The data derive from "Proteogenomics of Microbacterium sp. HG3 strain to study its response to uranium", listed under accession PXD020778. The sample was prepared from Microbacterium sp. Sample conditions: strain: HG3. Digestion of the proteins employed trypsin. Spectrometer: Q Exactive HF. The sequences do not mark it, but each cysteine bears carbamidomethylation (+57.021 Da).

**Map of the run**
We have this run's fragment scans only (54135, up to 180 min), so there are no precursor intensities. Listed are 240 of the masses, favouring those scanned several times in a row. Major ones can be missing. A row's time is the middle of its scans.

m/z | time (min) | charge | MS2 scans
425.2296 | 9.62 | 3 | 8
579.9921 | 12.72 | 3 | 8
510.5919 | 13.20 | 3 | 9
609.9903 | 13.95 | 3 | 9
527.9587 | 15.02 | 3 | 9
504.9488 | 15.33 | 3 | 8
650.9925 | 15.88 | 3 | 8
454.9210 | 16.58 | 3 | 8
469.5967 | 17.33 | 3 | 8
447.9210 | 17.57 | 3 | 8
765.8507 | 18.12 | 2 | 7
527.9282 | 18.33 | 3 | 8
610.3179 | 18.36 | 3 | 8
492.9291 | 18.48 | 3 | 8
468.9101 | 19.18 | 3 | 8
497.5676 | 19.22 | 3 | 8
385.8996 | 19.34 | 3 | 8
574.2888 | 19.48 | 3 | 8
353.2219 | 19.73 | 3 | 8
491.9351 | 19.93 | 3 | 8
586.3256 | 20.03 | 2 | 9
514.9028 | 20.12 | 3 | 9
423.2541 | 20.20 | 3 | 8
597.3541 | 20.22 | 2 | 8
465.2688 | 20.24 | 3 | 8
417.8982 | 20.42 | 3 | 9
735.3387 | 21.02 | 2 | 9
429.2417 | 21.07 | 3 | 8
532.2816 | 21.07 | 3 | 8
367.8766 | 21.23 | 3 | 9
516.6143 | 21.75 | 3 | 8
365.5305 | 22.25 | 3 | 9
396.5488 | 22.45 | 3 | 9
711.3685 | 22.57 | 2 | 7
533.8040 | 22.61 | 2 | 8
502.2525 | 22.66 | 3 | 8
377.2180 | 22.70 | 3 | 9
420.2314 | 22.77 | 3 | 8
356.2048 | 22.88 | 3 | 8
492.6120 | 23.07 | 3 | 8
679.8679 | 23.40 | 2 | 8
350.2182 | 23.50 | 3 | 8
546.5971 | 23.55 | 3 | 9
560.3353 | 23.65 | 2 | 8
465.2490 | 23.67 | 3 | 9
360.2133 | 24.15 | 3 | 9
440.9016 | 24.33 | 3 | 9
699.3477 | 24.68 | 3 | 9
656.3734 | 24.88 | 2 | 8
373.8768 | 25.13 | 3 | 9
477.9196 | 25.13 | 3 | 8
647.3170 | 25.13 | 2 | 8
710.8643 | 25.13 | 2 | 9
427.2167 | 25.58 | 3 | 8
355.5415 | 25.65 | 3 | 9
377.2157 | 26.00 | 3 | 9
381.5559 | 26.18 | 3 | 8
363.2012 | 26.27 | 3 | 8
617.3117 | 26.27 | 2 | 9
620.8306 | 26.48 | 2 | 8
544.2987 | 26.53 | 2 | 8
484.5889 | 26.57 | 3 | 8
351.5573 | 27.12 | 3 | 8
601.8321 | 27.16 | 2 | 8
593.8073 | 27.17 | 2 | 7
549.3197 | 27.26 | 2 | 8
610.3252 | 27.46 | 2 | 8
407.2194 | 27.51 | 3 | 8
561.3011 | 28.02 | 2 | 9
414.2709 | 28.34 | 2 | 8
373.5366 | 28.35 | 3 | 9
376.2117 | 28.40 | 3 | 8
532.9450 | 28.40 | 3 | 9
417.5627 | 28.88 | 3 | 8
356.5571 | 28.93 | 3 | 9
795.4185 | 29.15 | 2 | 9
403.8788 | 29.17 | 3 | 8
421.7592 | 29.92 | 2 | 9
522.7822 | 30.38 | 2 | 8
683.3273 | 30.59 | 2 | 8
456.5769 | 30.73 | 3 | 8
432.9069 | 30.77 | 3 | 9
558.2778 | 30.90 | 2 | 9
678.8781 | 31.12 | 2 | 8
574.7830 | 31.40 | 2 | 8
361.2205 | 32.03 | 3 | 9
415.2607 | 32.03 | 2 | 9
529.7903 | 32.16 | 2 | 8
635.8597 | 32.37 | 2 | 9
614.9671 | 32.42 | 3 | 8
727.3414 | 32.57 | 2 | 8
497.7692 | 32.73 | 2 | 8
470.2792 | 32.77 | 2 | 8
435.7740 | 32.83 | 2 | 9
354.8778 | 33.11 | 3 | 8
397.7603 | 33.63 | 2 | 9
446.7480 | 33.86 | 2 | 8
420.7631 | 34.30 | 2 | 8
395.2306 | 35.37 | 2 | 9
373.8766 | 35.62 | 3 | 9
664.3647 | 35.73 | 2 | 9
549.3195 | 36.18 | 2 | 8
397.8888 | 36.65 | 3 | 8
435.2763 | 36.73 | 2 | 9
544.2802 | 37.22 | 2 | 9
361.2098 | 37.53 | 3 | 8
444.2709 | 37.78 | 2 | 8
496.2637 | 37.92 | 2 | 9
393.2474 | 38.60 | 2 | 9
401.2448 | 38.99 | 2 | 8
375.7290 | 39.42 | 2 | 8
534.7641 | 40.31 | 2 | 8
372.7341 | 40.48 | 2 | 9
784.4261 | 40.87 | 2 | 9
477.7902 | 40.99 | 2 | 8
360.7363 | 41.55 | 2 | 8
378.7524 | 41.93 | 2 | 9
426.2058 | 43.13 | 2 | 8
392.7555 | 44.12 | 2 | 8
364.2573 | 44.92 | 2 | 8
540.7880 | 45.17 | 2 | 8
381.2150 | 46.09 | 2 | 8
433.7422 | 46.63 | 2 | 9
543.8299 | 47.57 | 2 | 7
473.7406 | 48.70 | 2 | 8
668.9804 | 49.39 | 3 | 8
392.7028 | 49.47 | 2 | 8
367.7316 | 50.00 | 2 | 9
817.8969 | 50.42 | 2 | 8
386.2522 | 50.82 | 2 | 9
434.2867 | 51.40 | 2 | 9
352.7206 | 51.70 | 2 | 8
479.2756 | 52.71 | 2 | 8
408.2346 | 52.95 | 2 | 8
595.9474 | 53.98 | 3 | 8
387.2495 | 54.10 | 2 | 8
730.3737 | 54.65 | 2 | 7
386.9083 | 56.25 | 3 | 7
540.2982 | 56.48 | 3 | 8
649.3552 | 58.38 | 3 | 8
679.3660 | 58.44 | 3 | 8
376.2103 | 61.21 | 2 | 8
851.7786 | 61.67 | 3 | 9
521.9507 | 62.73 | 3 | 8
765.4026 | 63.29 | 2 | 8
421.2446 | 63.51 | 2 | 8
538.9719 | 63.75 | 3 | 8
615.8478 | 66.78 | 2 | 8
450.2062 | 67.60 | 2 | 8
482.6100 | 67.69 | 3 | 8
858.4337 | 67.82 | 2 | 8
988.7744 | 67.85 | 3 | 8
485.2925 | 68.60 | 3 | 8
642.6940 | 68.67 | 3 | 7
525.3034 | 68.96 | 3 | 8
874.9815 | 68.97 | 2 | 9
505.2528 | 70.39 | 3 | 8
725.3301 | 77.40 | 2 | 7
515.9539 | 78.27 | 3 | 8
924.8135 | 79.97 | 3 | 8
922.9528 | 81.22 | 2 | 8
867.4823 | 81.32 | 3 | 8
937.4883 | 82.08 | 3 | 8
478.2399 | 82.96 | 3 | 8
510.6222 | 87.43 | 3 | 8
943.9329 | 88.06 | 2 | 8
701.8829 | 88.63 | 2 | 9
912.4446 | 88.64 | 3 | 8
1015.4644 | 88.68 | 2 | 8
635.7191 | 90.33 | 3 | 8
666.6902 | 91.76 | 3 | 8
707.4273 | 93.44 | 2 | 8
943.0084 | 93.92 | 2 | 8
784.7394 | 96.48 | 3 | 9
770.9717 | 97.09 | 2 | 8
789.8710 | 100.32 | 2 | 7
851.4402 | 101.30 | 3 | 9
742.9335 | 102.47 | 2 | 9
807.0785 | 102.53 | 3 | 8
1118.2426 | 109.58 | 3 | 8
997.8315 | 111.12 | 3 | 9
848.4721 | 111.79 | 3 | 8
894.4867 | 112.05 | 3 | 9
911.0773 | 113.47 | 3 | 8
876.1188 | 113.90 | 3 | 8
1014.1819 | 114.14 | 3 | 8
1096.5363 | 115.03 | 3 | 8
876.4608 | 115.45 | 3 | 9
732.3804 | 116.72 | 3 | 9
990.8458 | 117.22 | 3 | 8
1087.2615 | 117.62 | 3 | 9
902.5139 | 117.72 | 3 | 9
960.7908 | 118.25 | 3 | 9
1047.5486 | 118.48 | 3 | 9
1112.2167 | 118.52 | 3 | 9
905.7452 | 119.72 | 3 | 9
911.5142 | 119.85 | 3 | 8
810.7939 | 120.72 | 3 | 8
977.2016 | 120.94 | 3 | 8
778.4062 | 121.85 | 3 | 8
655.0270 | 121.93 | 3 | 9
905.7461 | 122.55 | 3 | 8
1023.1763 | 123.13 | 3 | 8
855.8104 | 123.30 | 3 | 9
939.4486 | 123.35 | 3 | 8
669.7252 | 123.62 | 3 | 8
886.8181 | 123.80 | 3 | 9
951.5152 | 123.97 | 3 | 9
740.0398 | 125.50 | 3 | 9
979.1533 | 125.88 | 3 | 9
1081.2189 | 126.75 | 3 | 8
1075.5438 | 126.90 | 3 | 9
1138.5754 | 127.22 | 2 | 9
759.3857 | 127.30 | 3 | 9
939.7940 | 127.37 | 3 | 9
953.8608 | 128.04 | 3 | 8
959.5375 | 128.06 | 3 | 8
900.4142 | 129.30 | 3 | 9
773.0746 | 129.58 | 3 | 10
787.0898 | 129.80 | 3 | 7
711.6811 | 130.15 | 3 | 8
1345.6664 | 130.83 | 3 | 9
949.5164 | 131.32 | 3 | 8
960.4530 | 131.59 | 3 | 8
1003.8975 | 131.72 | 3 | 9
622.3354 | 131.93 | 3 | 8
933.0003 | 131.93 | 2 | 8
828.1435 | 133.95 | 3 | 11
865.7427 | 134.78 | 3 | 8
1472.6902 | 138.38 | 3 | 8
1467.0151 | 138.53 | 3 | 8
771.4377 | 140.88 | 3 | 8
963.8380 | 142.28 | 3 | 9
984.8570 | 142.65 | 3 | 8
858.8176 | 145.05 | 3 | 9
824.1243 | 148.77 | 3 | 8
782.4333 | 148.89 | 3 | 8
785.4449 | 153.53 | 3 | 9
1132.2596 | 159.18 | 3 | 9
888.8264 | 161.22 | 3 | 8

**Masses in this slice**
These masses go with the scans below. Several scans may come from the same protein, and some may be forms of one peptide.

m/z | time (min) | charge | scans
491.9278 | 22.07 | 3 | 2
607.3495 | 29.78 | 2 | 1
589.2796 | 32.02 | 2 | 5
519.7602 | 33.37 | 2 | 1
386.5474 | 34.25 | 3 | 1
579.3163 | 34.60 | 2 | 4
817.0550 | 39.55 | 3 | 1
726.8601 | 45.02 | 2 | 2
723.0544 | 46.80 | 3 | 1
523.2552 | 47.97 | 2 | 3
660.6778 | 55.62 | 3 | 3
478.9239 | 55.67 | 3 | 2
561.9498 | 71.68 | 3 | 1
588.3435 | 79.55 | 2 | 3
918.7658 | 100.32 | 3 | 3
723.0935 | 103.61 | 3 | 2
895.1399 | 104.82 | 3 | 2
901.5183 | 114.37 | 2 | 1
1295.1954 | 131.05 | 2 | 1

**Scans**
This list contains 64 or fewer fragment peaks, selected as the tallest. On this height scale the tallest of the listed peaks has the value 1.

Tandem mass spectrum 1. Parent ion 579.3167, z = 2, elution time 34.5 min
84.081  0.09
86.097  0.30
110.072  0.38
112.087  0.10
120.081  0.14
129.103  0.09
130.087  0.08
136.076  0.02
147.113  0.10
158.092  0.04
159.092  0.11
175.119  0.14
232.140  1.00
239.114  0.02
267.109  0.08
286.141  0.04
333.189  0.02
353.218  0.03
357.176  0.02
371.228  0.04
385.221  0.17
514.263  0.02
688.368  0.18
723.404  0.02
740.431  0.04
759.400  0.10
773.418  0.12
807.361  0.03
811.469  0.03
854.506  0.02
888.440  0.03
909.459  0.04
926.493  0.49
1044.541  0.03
Peak labels:
- 175.12: y1 +R
- 232.14: y2 +G
- 773.42: y7
- 888.44: y8 +D
- 385.22: b3 +RID
- 514.26: b4 +E
- 740.43: b6 +LL
- 811.47: b7 +A
- 926.49: b8 +D
- 158.09: y1-NH3
- 723.40: b6-NH3
- 357.18: internal-LADG
- 86.10: immonium L/I
- 112.09: immonium R-NH3
Candidate sequences:
* RIDELLADGR 0.99

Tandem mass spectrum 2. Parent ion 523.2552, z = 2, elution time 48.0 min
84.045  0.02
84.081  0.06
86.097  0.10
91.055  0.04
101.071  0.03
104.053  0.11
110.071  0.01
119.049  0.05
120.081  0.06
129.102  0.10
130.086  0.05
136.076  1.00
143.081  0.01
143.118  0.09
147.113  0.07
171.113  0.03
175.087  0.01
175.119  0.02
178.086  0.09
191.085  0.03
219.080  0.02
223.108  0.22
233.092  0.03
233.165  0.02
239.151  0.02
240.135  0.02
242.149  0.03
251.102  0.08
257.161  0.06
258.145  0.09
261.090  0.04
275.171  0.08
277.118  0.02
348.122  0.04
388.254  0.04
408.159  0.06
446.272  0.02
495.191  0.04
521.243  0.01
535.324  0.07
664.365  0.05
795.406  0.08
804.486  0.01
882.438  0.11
Peak labels:
- 147.11: y1 +K
- 275.17: y2 +Q
- 388.25: y3 +I
- 535.32: y4 +F
- 664.37: y5 +E
- 795.41: y6 +M
- 882.44: y7 +S
- 251.10: b2 +YS
- 129.10: y1-H2O
- 130.09: y1-NH3
- 257.16: y2-H2O
- 258.15: y2-NH3
- 233.09: b2-H2O
- 223.11: a2
- 191.09: internal-SM-CO
- 219.08: internal-SM
- 242.15: internal-IQ
- 261.09: internal-ME
- 277.12: internal-EF
- 348.12: internal-SME
- 408.16: internal-MEF
- 495.19: internal-SMEF
- 521.24: internal-MEFI
- 84.05: immonium E-H2O
- 84.08: immonium K-NH3
- 86.10: immonium L/I
- 101.07: immonium Q
- 104.05: immonium M
- 120.08: immonium F
- 136.08: immonium Y
Candidate sequences:
* YSMEFIQK 0.99
Source protein: Ribonucleoside-diphosphate reductase (nrdE, A0AAJ5VEI5, Microbacterium maritypicum)

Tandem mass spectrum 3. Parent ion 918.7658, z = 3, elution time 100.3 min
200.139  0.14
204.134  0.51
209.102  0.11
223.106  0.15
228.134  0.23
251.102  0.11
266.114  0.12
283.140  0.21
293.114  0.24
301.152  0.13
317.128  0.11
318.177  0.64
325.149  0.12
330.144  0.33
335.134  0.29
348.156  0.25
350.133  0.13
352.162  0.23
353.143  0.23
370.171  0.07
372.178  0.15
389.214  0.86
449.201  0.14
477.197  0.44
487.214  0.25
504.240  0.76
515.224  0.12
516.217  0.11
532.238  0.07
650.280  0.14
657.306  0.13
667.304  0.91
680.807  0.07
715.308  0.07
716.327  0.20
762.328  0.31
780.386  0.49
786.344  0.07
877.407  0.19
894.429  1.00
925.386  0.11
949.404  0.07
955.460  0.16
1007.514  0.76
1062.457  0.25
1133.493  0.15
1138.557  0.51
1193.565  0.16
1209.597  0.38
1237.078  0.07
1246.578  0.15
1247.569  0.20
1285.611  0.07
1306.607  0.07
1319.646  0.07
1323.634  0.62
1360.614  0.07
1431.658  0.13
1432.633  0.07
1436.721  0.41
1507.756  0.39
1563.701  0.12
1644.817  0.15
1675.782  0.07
Peak labels:
- 204.13: y2 +GK
- 318.18: y3 +N
- 389.21: y4 +A
- 504.24: y5 +D
- 667.30: y6 +Y
- 780.39: y7 +L
- 894.43: y8 +N
- 1007.51: y9 +L
- 1138.56: y10 +M
- 1209.60: y11 +A
- 1323.63: y12 +N
- 1436.72: y13 +L
- 1507.76: y14 +A
- 1644.82: y15 +H
- 283.14: b3 +ANP
- 370.17: b4 +S
- 1431.66: b13
- 716.33: b13 2+
- 301.15: y3-NH3
- 487.21: y5-NH3
- 650.28: y6-NH3
- 325.15: y6-H2O 2+
- 877.41: y8-NH3
- 1306.61: y12-NH3
- 266.11: b3-NH3
- 352.16: b4-H2O
- 353.14: b4-NH3
- 515.22: b5-H2O
- 200.14: internal-LN-CO
- 209.10: internal-HA
- 223.11: internal-SY-CO
- 228.13: internal-LN
- 251.10: internal-SY
- 293.11: internal-YE
- 317.13: internal-NAM
- 330.14: internal-PSY-H2O
- 348.16: internal-PSY
- 350.13: internal-YEG
- 449.20: internal-GLDY
- 477.20: internal-PSYE
Candidate sequences:
* ANPSYEGLDYHALNAMLNLYDANGK 0.99
Source protein: Ribonucleoside-diphosphate reductase (nrdE, A0AAJ5VEI5, Microbacterium maritypicum)

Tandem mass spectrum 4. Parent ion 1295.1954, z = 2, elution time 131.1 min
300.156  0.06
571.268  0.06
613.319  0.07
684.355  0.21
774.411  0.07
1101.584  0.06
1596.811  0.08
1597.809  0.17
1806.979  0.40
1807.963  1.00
Peak labels:
- 774.41: y8
- 1101.58: y11 +VLD
- 1596.81: y16
- 1806.98: y18 +PL
- 300.16: b3 +DAI
- 613.32: b6 +LEA
- 684.36: b7 +A
Candidate sequences:
* DAILEAAVPLPVSPDVLDIVGTGGDR 0.90
Source protein: Anthranilate phosphoribosyltransferase (trpD1, A0A4Y4B3H3, Microbacterium maritypicum)

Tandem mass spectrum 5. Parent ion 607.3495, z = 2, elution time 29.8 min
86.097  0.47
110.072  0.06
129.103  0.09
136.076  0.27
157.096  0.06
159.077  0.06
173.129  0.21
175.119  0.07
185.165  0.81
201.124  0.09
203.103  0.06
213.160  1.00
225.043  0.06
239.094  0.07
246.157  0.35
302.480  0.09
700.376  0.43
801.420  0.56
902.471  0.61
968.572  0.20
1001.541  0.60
Peak labels:
- 175.12: y1 +R
- 700.38: y8
- 801.42: y9 +T
- 902.47: y10 +T
- 1001.54: y11 +V
- 213.16: b2 +LV
- 185.17: a2
- 129.10: internal-GV-CO
- 157.10: internal-GV
- 159.08: internal-TG
- 173.13: internal-VT-CO
- 201.12: internal-VT
- 203.10: internal-TT
- 86.10: immonium L/I
Candidate sequences:
* LVVTTGGTGVGPR 0.90
Source protein: Molybdopterin-binding protein (PWF71_01995, A0AAJ5VC10, Microbacterium maritypicum)

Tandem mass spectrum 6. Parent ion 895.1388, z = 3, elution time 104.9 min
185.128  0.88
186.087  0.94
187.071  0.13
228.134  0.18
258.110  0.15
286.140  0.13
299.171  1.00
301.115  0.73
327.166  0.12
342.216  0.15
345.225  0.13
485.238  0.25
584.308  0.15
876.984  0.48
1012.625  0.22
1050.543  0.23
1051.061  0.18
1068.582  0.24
Peak labels:
- 345.23: y3 +VAR
- 1012.63: y10
- 876.98: y17 2+
- 1050.54: y20 2+ +FAE
- 185.13: b2 +AL
- 299.17: b3 +N
- 485.24: b5 +AD
- 584.31: b6 +V
- 186.09: internal-NA
- 187.07: internal-AD
- 228.13: internal-LN
- 258.11: internal-DAA
- 286.14: internal-ADV
- 301.12: internal-NAD
Candidate sequences:
* ALNADVFAEPGLSRDDAAELVAIVAR 0.90

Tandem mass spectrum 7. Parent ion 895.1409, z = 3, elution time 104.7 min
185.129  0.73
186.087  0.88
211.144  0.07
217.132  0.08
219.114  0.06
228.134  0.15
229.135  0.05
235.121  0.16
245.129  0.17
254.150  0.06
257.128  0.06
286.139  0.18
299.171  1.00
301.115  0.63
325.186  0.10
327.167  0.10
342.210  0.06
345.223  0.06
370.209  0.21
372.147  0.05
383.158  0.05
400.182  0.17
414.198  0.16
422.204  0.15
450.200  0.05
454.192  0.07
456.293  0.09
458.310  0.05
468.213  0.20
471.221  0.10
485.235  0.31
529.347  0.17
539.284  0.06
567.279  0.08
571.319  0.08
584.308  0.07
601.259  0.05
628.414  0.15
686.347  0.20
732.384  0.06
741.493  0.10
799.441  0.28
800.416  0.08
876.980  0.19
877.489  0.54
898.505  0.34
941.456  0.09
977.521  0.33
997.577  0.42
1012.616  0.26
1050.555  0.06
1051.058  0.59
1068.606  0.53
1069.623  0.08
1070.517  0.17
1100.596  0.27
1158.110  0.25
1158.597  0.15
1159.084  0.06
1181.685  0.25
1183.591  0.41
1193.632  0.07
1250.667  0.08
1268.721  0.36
The same precursor as scan 6 and at about the same time. Recurring here: scan 6's b2, b3, b5, b6, y3, y10, y17 2+ and y20 2+.
Peak labels:
- 345.22: y3 +VAR
- 458.31: y4 +I
- 529.35: y5 +A
- 628.41: y6 +V
- 741.49: y7 +L
- 1012.62: y10 +AAE
- 876.98: y17 2+
- 1050.56: y20 2+ +FAE
- 185.13: b2 +AL
- 299.17: b3 +N
- 370.21: b4 +A
- 485.24: b5 +D
- 584.31: b6 +V
- 468.21: b5-NH3
- 567.28: b6-NH3
- 286.14: internal-ADV
- 301.12: internal-NAD
- 400.18: internal-NADV
- 414.20: internal-LNAD
Candidate sequences:
* ALNADVFAEPGLSRDDAAELVAIVAR 0.90
Probable second peptide in the scan: EAALEGVRDELPHSIAVVIDDIAPR (3+, m/z 895.81): y4 456.29, y5 571.32, y6 686.35, y8 898.51, y10 1068.61, b10 1070.52, y11 1181.69, b11 1183.59, y12 1268.72

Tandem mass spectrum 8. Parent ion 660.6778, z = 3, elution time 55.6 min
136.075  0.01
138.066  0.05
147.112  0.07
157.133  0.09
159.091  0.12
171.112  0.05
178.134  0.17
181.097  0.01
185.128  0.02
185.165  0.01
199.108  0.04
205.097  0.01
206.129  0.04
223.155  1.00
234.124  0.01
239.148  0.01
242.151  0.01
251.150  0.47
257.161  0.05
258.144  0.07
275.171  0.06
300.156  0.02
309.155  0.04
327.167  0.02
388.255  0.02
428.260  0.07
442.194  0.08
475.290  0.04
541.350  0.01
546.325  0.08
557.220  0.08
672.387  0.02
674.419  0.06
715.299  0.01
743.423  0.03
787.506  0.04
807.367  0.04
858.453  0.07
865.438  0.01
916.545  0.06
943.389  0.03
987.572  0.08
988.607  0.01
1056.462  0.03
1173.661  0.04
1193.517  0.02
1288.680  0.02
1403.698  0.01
Peak labels:
- 147.11: y1 +K
- 275.17: y2 +Q
- 388.26: y3 +I
- 475.29: y4 +S
- 546.33: y5 +A
- 674.42: y6 +K
- 787.51: y7 +L
- 916.55: y8 +E
- 987.57: y9 +A
- 1173.66: y10 +W
- 1288.68: y11 +D
- 1403.70: y12 +D
- 865.44: y15 2+ +PTQ
- 251.15: b2 +HI
- 807.37: b7
- 1193.52: b10 +WAE
- 257.16: y2-H2O
- 258.14: y2-NH3
- 223.16: a2
- 171.11: internal-PT-CO
- 181.10: internal-PT-H2O
- 199.11: internal-PT
- 242.15: internal-IQ
- 309.16: internal-PTQ-H2O
- 327.17: internal-PTQ
- 442.19: internal-PTQD
- 557.22: internal-PTQDD
- 159.09: immonium W
Candidate sequences:
* HIPTQDDWAELKASIQK 0.99
Source protein: Ribonucleoside-diphosphate reductase (nrdE, A0AAJ5VEI5, Microbacterium maritypicum)

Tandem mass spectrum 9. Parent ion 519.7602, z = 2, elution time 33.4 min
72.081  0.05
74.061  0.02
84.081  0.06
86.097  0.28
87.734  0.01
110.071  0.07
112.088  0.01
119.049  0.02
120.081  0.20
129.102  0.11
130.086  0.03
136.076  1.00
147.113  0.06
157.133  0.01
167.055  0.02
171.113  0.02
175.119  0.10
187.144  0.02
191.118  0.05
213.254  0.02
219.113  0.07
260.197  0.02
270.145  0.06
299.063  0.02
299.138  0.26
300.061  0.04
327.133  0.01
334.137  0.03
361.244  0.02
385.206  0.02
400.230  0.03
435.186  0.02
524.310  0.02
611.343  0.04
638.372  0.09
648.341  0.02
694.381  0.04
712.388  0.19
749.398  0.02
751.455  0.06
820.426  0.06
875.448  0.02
Peak labels:
- 147.11: y1 +K
- 260.20: y2 +L
- 361.24: y3 +T
- 524.31: y4 +Y
- 611.34: y5 +S
- 712.39: y6 +T
- 875.45: y7 +Y
- 327.13: b2 +YY
- 129.10: y1-H2O
- 130.09: y1-NH3
- 694.38: y6-H2O
- 299.14: a2
- 74.06: immonium T
- 84.08: immonium K-NH3
- 86.10: immonium L/I
- 136.08: immonium Y
Candidate sequences:
* YYTSYTLK 0.99
Source protein: Ribonucleoside-diphosphate reductase (nrdE, A0AAJ5VEI5, Microbacterium maritypicum)

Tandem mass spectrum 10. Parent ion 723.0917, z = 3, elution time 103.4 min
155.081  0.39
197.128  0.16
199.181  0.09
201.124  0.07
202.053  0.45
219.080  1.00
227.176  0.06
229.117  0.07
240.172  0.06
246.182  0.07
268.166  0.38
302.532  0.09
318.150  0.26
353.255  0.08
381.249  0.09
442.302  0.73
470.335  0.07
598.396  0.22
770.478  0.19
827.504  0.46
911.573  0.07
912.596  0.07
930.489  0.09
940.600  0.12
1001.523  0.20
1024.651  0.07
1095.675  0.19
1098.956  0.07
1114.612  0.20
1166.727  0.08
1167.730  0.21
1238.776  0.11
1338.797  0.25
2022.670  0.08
Peak labels:
- 246.18: y2 +VK
- 442.30: y4 +PV
- 598.40: y6 +GV
- 770.48: y8 +AT
- 827.50: y9 +G
- 930.49: b10
- 1001.52: b11 +A
- 1114.61: b12 +I
Candidate sequences:
* VGTVNVSTTAAIIIGATGVPVVK 0.90
Source protein: Anthranilate phosphoribosyltransferase (trpD1, A0A4Y4B3H3, Microbacterium maritypicum)
Probable second peptide in the scan: AM(ox)VEPGLITAAALDAVRPLIK (3+, m/z 722.42): b2 219.08, b3 318.15, y4 470.34, y8 911.57, y9 1024.65, y11 1166.73

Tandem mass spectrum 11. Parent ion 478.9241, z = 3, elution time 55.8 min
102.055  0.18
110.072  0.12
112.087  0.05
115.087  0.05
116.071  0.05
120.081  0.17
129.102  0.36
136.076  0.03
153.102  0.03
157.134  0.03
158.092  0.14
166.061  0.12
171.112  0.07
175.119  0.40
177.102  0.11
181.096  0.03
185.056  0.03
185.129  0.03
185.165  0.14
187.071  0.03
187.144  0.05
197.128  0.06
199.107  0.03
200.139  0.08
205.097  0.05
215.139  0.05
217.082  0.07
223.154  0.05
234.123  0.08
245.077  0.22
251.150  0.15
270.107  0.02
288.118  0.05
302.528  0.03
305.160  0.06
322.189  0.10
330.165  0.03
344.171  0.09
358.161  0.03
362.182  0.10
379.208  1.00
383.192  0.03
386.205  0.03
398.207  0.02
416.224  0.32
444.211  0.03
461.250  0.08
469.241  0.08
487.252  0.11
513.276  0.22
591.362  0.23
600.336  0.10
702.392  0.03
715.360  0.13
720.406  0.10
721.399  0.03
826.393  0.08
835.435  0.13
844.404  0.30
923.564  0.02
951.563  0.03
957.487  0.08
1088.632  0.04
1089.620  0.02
Peak labels:
- 175.12: y1 +R
- 322.19: y2 +F
- 379.21: y3 +G
- 591.36: y5 +IV
- 720.41: y6 +E
- 835.44: y7 +D
- 200.14: b2 +AK
- 386.21: b4 +GE
- 487.25: b5 +T
- 600.34: b6 +I
- 715.36: b7 +D
- 844.40: b8 +E
- 957.49: b9 +I
- 158.09: y1-NH3
- 305.16: y2-NH3
- 362.18: y3-NH3
- 461.25: y4-NH3
- 702.39: y6-H2O
- 120.08: b3-H2O 2+
- 469.24: b5-H2O
- 826.39: b8-H2O
- 177.10: internal-GF-CO
- 187.07: internal-GE
- 187.14: internal-TI-CO
- 197.13: internal-TI-H2O
- 205.10: internal-GF
- 215.14: internal-TI
- 217.08: internal-DE-CO
- 245.08: internal-DE
- 270.11: internal-GET-H2O
- 288.12: internal-GET
- 330.17: internal-TID
- 358.16: internal-IDE
- 102.06: immonium E
- 112.09: immonium R-NH3
Candidate sequences:
* AKGETIDEIVGFR 0.95
Source protein: Anthranilate phosphoribosyltransferase (trpD1, A0A4Y4B3H3, Microbacterium maritypicum)

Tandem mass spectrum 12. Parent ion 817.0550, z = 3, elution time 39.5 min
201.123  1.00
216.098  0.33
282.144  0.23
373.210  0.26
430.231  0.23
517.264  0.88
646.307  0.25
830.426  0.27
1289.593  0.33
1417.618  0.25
Peak labels:
- 373.21: y3 +PEK
- 430.23: y4 +G
- 517.26: y5 +S
- 646.31: y6 +E
- 830.43: y8 +AL
- 1289.59: y12
- 282.14: b3-H2O
- 201.12: a2
- 216.10: internal-TN
Candidate sequences:
* EVASTNITQSQSDQEALESGPEK via the M+1 peak 0.85
* something unlisted 0.15
Source protein: DUF4407 domain-containing protein (MLI01_23220, A0A4Y4BBG5, Microbacterium maritypicum)

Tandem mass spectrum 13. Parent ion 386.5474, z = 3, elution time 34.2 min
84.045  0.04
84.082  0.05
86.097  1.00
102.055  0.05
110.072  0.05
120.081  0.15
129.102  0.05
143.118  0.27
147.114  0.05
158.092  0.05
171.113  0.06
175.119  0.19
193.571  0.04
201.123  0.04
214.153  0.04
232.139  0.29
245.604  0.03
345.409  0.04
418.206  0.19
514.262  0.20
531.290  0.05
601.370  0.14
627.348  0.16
Same neutral mass as scan 1, at another charge and at about the same time. Recurring here: that scan's b4, y1 and y2.
Peak labels:
- 175.12: y1 +R
- 232.14: y2 +G
- 418.21: y4 +AD
- 531.29: y5 +L
- 514.26: b4
- 627.35: b5 +L
- 158.09: y1-NH3
- 84.05: immonium E-H2O
- 86.10: immonium L/I
- 102.06: immonium E
Candidate sequences:
* RIDELLADGR 0.99

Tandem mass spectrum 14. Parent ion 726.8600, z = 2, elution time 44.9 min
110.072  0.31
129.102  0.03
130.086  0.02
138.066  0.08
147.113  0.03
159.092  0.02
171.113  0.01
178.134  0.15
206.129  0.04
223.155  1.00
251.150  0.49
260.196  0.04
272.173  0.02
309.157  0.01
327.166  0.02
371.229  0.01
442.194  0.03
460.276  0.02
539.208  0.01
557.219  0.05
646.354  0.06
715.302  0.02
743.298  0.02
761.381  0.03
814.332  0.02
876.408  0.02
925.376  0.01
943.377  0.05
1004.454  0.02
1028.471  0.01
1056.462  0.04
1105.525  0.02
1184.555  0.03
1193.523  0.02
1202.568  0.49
Against scan 8, this peptide measures about 527.31 Da lighter. Recurring here: scan 8's b2, b10 and y1. Shifted by that mass: that scan's y7 to 260.20 (y2 here), y9 to 460.28 (y4 here), y10 to 646.35 (y5 here), y11 to 761.38 (y6 here), y12 to 876.41 (y7 here).
Peak labels:
- 147.11: y1 +K
- 260.20: y2 +L
- 460.28: y4 +AE
- 646.35: y5 +W
- 761.38: y6 +D
- 876.41: y7 +D
- 1105.53: y9 +TQ
- 1202.57: y10 +P
- 251.15: b2 +HI
- 1193.52: b10
- 129.10: y1-H2O
- 130.09: y1-NH3
- 371.23: y3-H2O
- 1184.56: y10-H2O
- 223.16: a2
- 309.16: internal-PTQ-H2O
- 327.17: internal-PTQ
- 442.19: internal-PTQD
- 557.22: internal-PTQDD
- 743.30: internal-PTQDDW
- 110.07: immonium H
- 159.09: immonium W
Candidate sequences:
* HIPTQDDWAELK 0.99
Source protein: Ribonucleoside-diphosphate reductase (nrdE, A0AAJ5VEI5, Microbacterium maritypicum)

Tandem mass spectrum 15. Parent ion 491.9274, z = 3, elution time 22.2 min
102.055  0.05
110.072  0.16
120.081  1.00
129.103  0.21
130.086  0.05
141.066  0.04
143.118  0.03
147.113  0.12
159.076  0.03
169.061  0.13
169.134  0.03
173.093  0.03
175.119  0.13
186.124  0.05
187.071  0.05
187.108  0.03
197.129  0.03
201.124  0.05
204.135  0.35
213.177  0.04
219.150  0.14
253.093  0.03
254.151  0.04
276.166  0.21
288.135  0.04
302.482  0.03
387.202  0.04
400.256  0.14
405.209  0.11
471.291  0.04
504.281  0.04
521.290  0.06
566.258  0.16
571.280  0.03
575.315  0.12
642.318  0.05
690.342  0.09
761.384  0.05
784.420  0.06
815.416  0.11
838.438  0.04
Peak labels:
- 147.11: y1 +K
- 204.14: y2 +G
- 400.26: y4 +PV
- 471.29: y5 +A
- 784.42: y8 +PSE
- 521.29: y10 2+ +TR
- 187.07: b2 +EG
- 129.10: y1-H2O
- 130.09: y1-NH3
- 186.12: y2-H2O
- 187.11: y2-NH3
- 169.06: b2-H2O
- 102.06: a1
- 159.08: a2
- 169.13: internal-PV-CO
- 197.13: internal-PV
- 201.12: internal-VT
- 254.15: internal-PVG
- 120.08: immonium F
Candidate sequences:
* EGFVTRPSEAPVGK 0.99

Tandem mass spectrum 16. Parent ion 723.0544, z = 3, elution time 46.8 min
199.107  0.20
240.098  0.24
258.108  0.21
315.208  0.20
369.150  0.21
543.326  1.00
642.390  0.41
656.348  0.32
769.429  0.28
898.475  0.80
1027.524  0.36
Peak labels:
- 543.33: y5
- 642.39: y6 +V
- 656.35: b6
- 769.43: b7 +L
- 898.48: b8 +E
- 1027.52: b9 +E
- 199.11: internal-PT
- 240.10: internal-EQ-H2O
- 258.11: internal-EQ
Candidate sequences:
* RAQAQTLEEQEQLVRPTIG 0.90
Source protein: DUF4407 domain-containing protein (MLI01_23220, A0A4Y4BBG5, Microbacterium maritypicum)

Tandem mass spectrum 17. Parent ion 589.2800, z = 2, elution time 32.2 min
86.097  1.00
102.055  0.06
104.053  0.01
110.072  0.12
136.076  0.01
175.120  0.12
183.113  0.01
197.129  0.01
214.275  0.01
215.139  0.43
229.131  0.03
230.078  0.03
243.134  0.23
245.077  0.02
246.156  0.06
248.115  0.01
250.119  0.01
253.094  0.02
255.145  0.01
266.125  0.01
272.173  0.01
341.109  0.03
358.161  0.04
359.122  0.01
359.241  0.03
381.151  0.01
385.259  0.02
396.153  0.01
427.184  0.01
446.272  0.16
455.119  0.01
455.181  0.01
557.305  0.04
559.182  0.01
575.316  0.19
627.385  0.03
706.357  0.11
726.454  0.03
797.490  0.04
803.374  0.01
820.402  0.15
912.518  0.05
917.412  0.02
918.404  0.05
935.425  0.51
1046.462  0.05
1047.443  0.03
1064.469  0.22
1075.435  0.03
Peak labels:
- 175.12: y1 +R
- 246.16: y2 +A
- 359.24: y3 +I
- 446.27: y4 +S
- 575.32: y5 +E
- 706.36: y6 +M
- 820.40: y7 +N
- 935.43: y8 +D
- 1064.47: y9 +E
- 243.13: b2 +IE
- 358.16: b3 +D
- 229.13: y2-NH3
- 557.31: y5-H2O
- 803.37: y7-NH3
- 917.41: y8-H2O
- 918.40: y8-NH3
- 1046.46: y9-H2O
- 1047.44: y9-NH3
- 455.18: b4-NH3
- 215.14: a2
- 230.08: internal-DN
- 245.08: internal-ED
- 341.11: internal-EDN-H2O
- 359.12: internal-EDN
- 86.10: immonium L/I
- 102.06: immonium E
- 104.05: immonium M
Candidate sequences:
* IEDNMESIAR 0.99
Source protein: Ribonucleoside-diphosphate reductase (nrdE, A0AAJ5VEI5, Microbacterium maritypicum)
Probable second peptide in the scan: GAHDAVIEIPR (2+, m/z 589.32): b3 266.13, y2 272.17, b4 381.15, y3 385.26, y5 627.39, y6 726.45, y7 797.49, y8 912.52

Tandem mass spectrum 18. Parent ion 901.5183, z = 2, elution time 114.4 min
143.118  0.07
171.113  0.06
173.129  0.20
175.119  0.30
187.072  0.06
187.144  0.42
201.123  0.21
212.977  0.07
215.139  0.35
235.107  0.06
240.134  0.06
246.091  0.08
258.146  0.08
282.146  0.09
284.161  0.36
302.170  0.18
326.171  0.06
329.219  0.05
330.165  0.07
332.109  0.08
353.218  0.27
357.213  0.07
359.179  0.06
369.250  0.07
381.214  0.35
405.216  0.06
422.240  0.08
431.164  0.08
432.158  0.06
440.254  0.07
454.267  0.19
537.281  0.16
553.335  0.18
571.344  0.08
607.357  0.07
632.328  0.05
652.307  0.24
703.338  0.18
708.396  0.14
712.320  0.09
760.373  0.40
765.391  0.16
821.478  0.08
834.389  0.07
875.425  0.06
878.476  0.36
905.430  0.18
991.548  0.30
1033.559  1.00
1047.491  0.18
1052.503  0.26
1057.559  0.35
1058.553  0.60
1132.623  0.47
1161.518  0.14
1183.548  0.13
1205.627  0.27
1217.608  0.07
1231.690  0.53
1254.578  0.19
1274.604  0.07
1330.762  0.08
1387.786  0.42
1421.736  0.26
Peak labels:
- 708.40: y6
- 821.48: y7 +I
- 1033.56: y9 +PD
- 1132.62: y10 +V
- 1231.69: y11 +V
- 1330.76: y12 +V
- 1387.79: y13 +G
- 215.14: b2 +TL
- 302.17: b3 +S
- 571.34: b6 +LGV
- 201.12: y2-NH3
- 284.16: b3-H2O
- 454.27: b5-H2O
- 553.34: b6-H2O
- 187.14: a2
- 240.13: internal-SLG-H2O
- 258.15: internal-SLG
- 326.17: internal-PDI
- 330.17: internal-DIT
- 357.21: internal-SLGV
- 369.25: internal-LGVV
Candidate sequences:
* TLSLGVVVPDITFELAK 0.99
Source protein: Ribonucleoside-diphosphate reductase (nrdE, A0AAJ5VEI5, Microbacterium maritypicum)

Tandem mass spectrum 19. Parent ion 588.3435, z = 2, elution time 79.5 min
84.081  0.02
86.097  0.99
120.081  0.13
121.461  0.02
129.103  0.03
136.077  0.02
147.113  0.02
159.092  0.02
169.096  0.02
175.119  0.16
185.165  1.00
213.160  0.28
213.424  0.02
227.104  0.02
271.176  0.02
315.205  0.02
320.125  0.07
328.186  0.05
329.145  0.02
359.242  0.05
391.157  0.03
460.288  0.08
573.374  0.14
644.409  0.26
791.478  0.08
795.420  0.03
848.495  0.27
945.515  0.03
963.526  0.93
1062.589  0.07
Peak labels:
- 175.12: y1 +R
- 359.24: y3 +AL
- 460.29: y4 +T
- 573.37: y5 +L
- 644.41: y6 +A
- 791.48: y7 +F
- 848.50: y8 +G
- 963.53: y9 +D
- 1062.59: y10 +V
- 213.16: b2 +LV
- 328.19: b3 +D
- 271.18: y2-NH3
- 945.52: y9-H2O
- 185.17: a2
- 320.13: internal-DGF
- 86.10: immonium L/I
- 120.08: immonium F
Candidate sequences:
* LVDGFALTALR 0.99

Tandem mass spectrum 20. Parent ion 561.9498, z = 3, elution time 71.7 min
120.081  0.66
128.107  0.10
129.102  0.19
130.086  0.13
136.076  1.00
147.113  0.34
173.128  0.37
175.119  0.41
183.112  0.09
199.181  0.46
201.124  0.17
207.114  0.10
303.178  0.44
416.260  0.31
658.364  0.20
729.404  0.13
Peak labels:
- 175.12: y1 +R
- 303.18: y3 +GA
- 416.26: y4 +L
- 658.36: y6 +NQ
- 729.40: y7 +A
- 199.18: a2
- 120.08: immonium F
- 136.08: immonium Y
Candidate sequences:
* LLEDSFSYANQLGAR 0.90
Source protein: Ribonucleoside-diphosphate reductase (nrdE, A0AAJ5VEI5, Microbacterium maritypicum)

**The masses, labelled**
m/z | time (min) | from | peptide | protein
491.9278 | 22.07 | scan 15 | EGFVTRPSEAPVGK | -
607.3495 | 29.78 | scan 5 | LVVTTGGTGVGPR | Molybdopterin-binding protein (A0AAJ5VC10)
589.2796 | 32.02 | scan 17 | IEDNMESIAR | nrdE
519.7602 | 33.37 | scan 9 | YYTSYTLK | nrdE
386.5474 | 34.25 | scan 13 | RIDELLADGR | -
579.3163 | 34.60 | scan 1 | RIDELLADGR | -
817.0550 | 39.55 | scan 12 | EVASTNITQSQSDQEALESGPEK via the M+1 peak | DUF4407 domain-containing protein (A0A4Y4BBG5)
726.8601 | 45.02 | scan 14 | HIPTQDDWAELK | nrdE
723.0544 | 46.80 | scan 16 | RAQAQTLEEQEQLVRPTIG | DUF4407 domain-containing protein (A0A4Y4BBG5)
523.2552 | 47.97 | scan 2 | YSMEFIQK | nrdE
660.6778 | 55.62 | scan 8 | HIPTQDDWAELKASIQK | nrdE
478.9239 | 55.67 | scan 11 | AKGETIDEIVGFR | trpD1
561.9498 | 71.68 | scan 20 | LLEDSFSYANQLGAR | nrdE
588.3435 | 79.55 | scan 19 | LVDGFALTALR | -
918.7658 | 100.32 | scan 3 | ANPSYEGLDYHALNAMLNLYDANGK | nrdE
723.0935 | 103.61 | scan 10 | VGTVNVSTTAAIIIGATGVPVVK | trpD1
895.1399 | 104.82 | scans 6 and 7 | ALNADVFAEPGLSRDDAAELVAIVAR | -
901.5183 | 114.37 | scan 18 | TLSLGVVVPDITFELAK | nrdE
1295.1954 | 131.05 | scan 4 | DAILEAAVPLPVSPDVLDIVGTGGDR | trpD1

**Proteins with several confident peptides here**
- Scans 2, 3, 8, 9, 14, 17, 18 and 20: 8 peptides of Ribonucleoside-diphosphate reductase (nrdE, A0AAJ5VEI5, Microbacterium maritypicum). These scans cover residues 9-33, 82-89, 110-117, 185-194, 239-253, 287-303 and 559-575 of its 714 residues.
- Scans 4, 10 and 11: 3 peptides of Anthranilate phosphoribosyltransferase (trpD1, A0A4Y4B3H3, Microbacterium maritypicum). These scans cover residues 51-112 of its 356 residues.
- Scans 12 and 16: 2 peptides of DUF4407 domain-containing protein (MLI01_23220, A0A4Y4BBG5, Microbacterium maritypicum). These scans cover residues 214-236 and 520-538 of its 538 residues.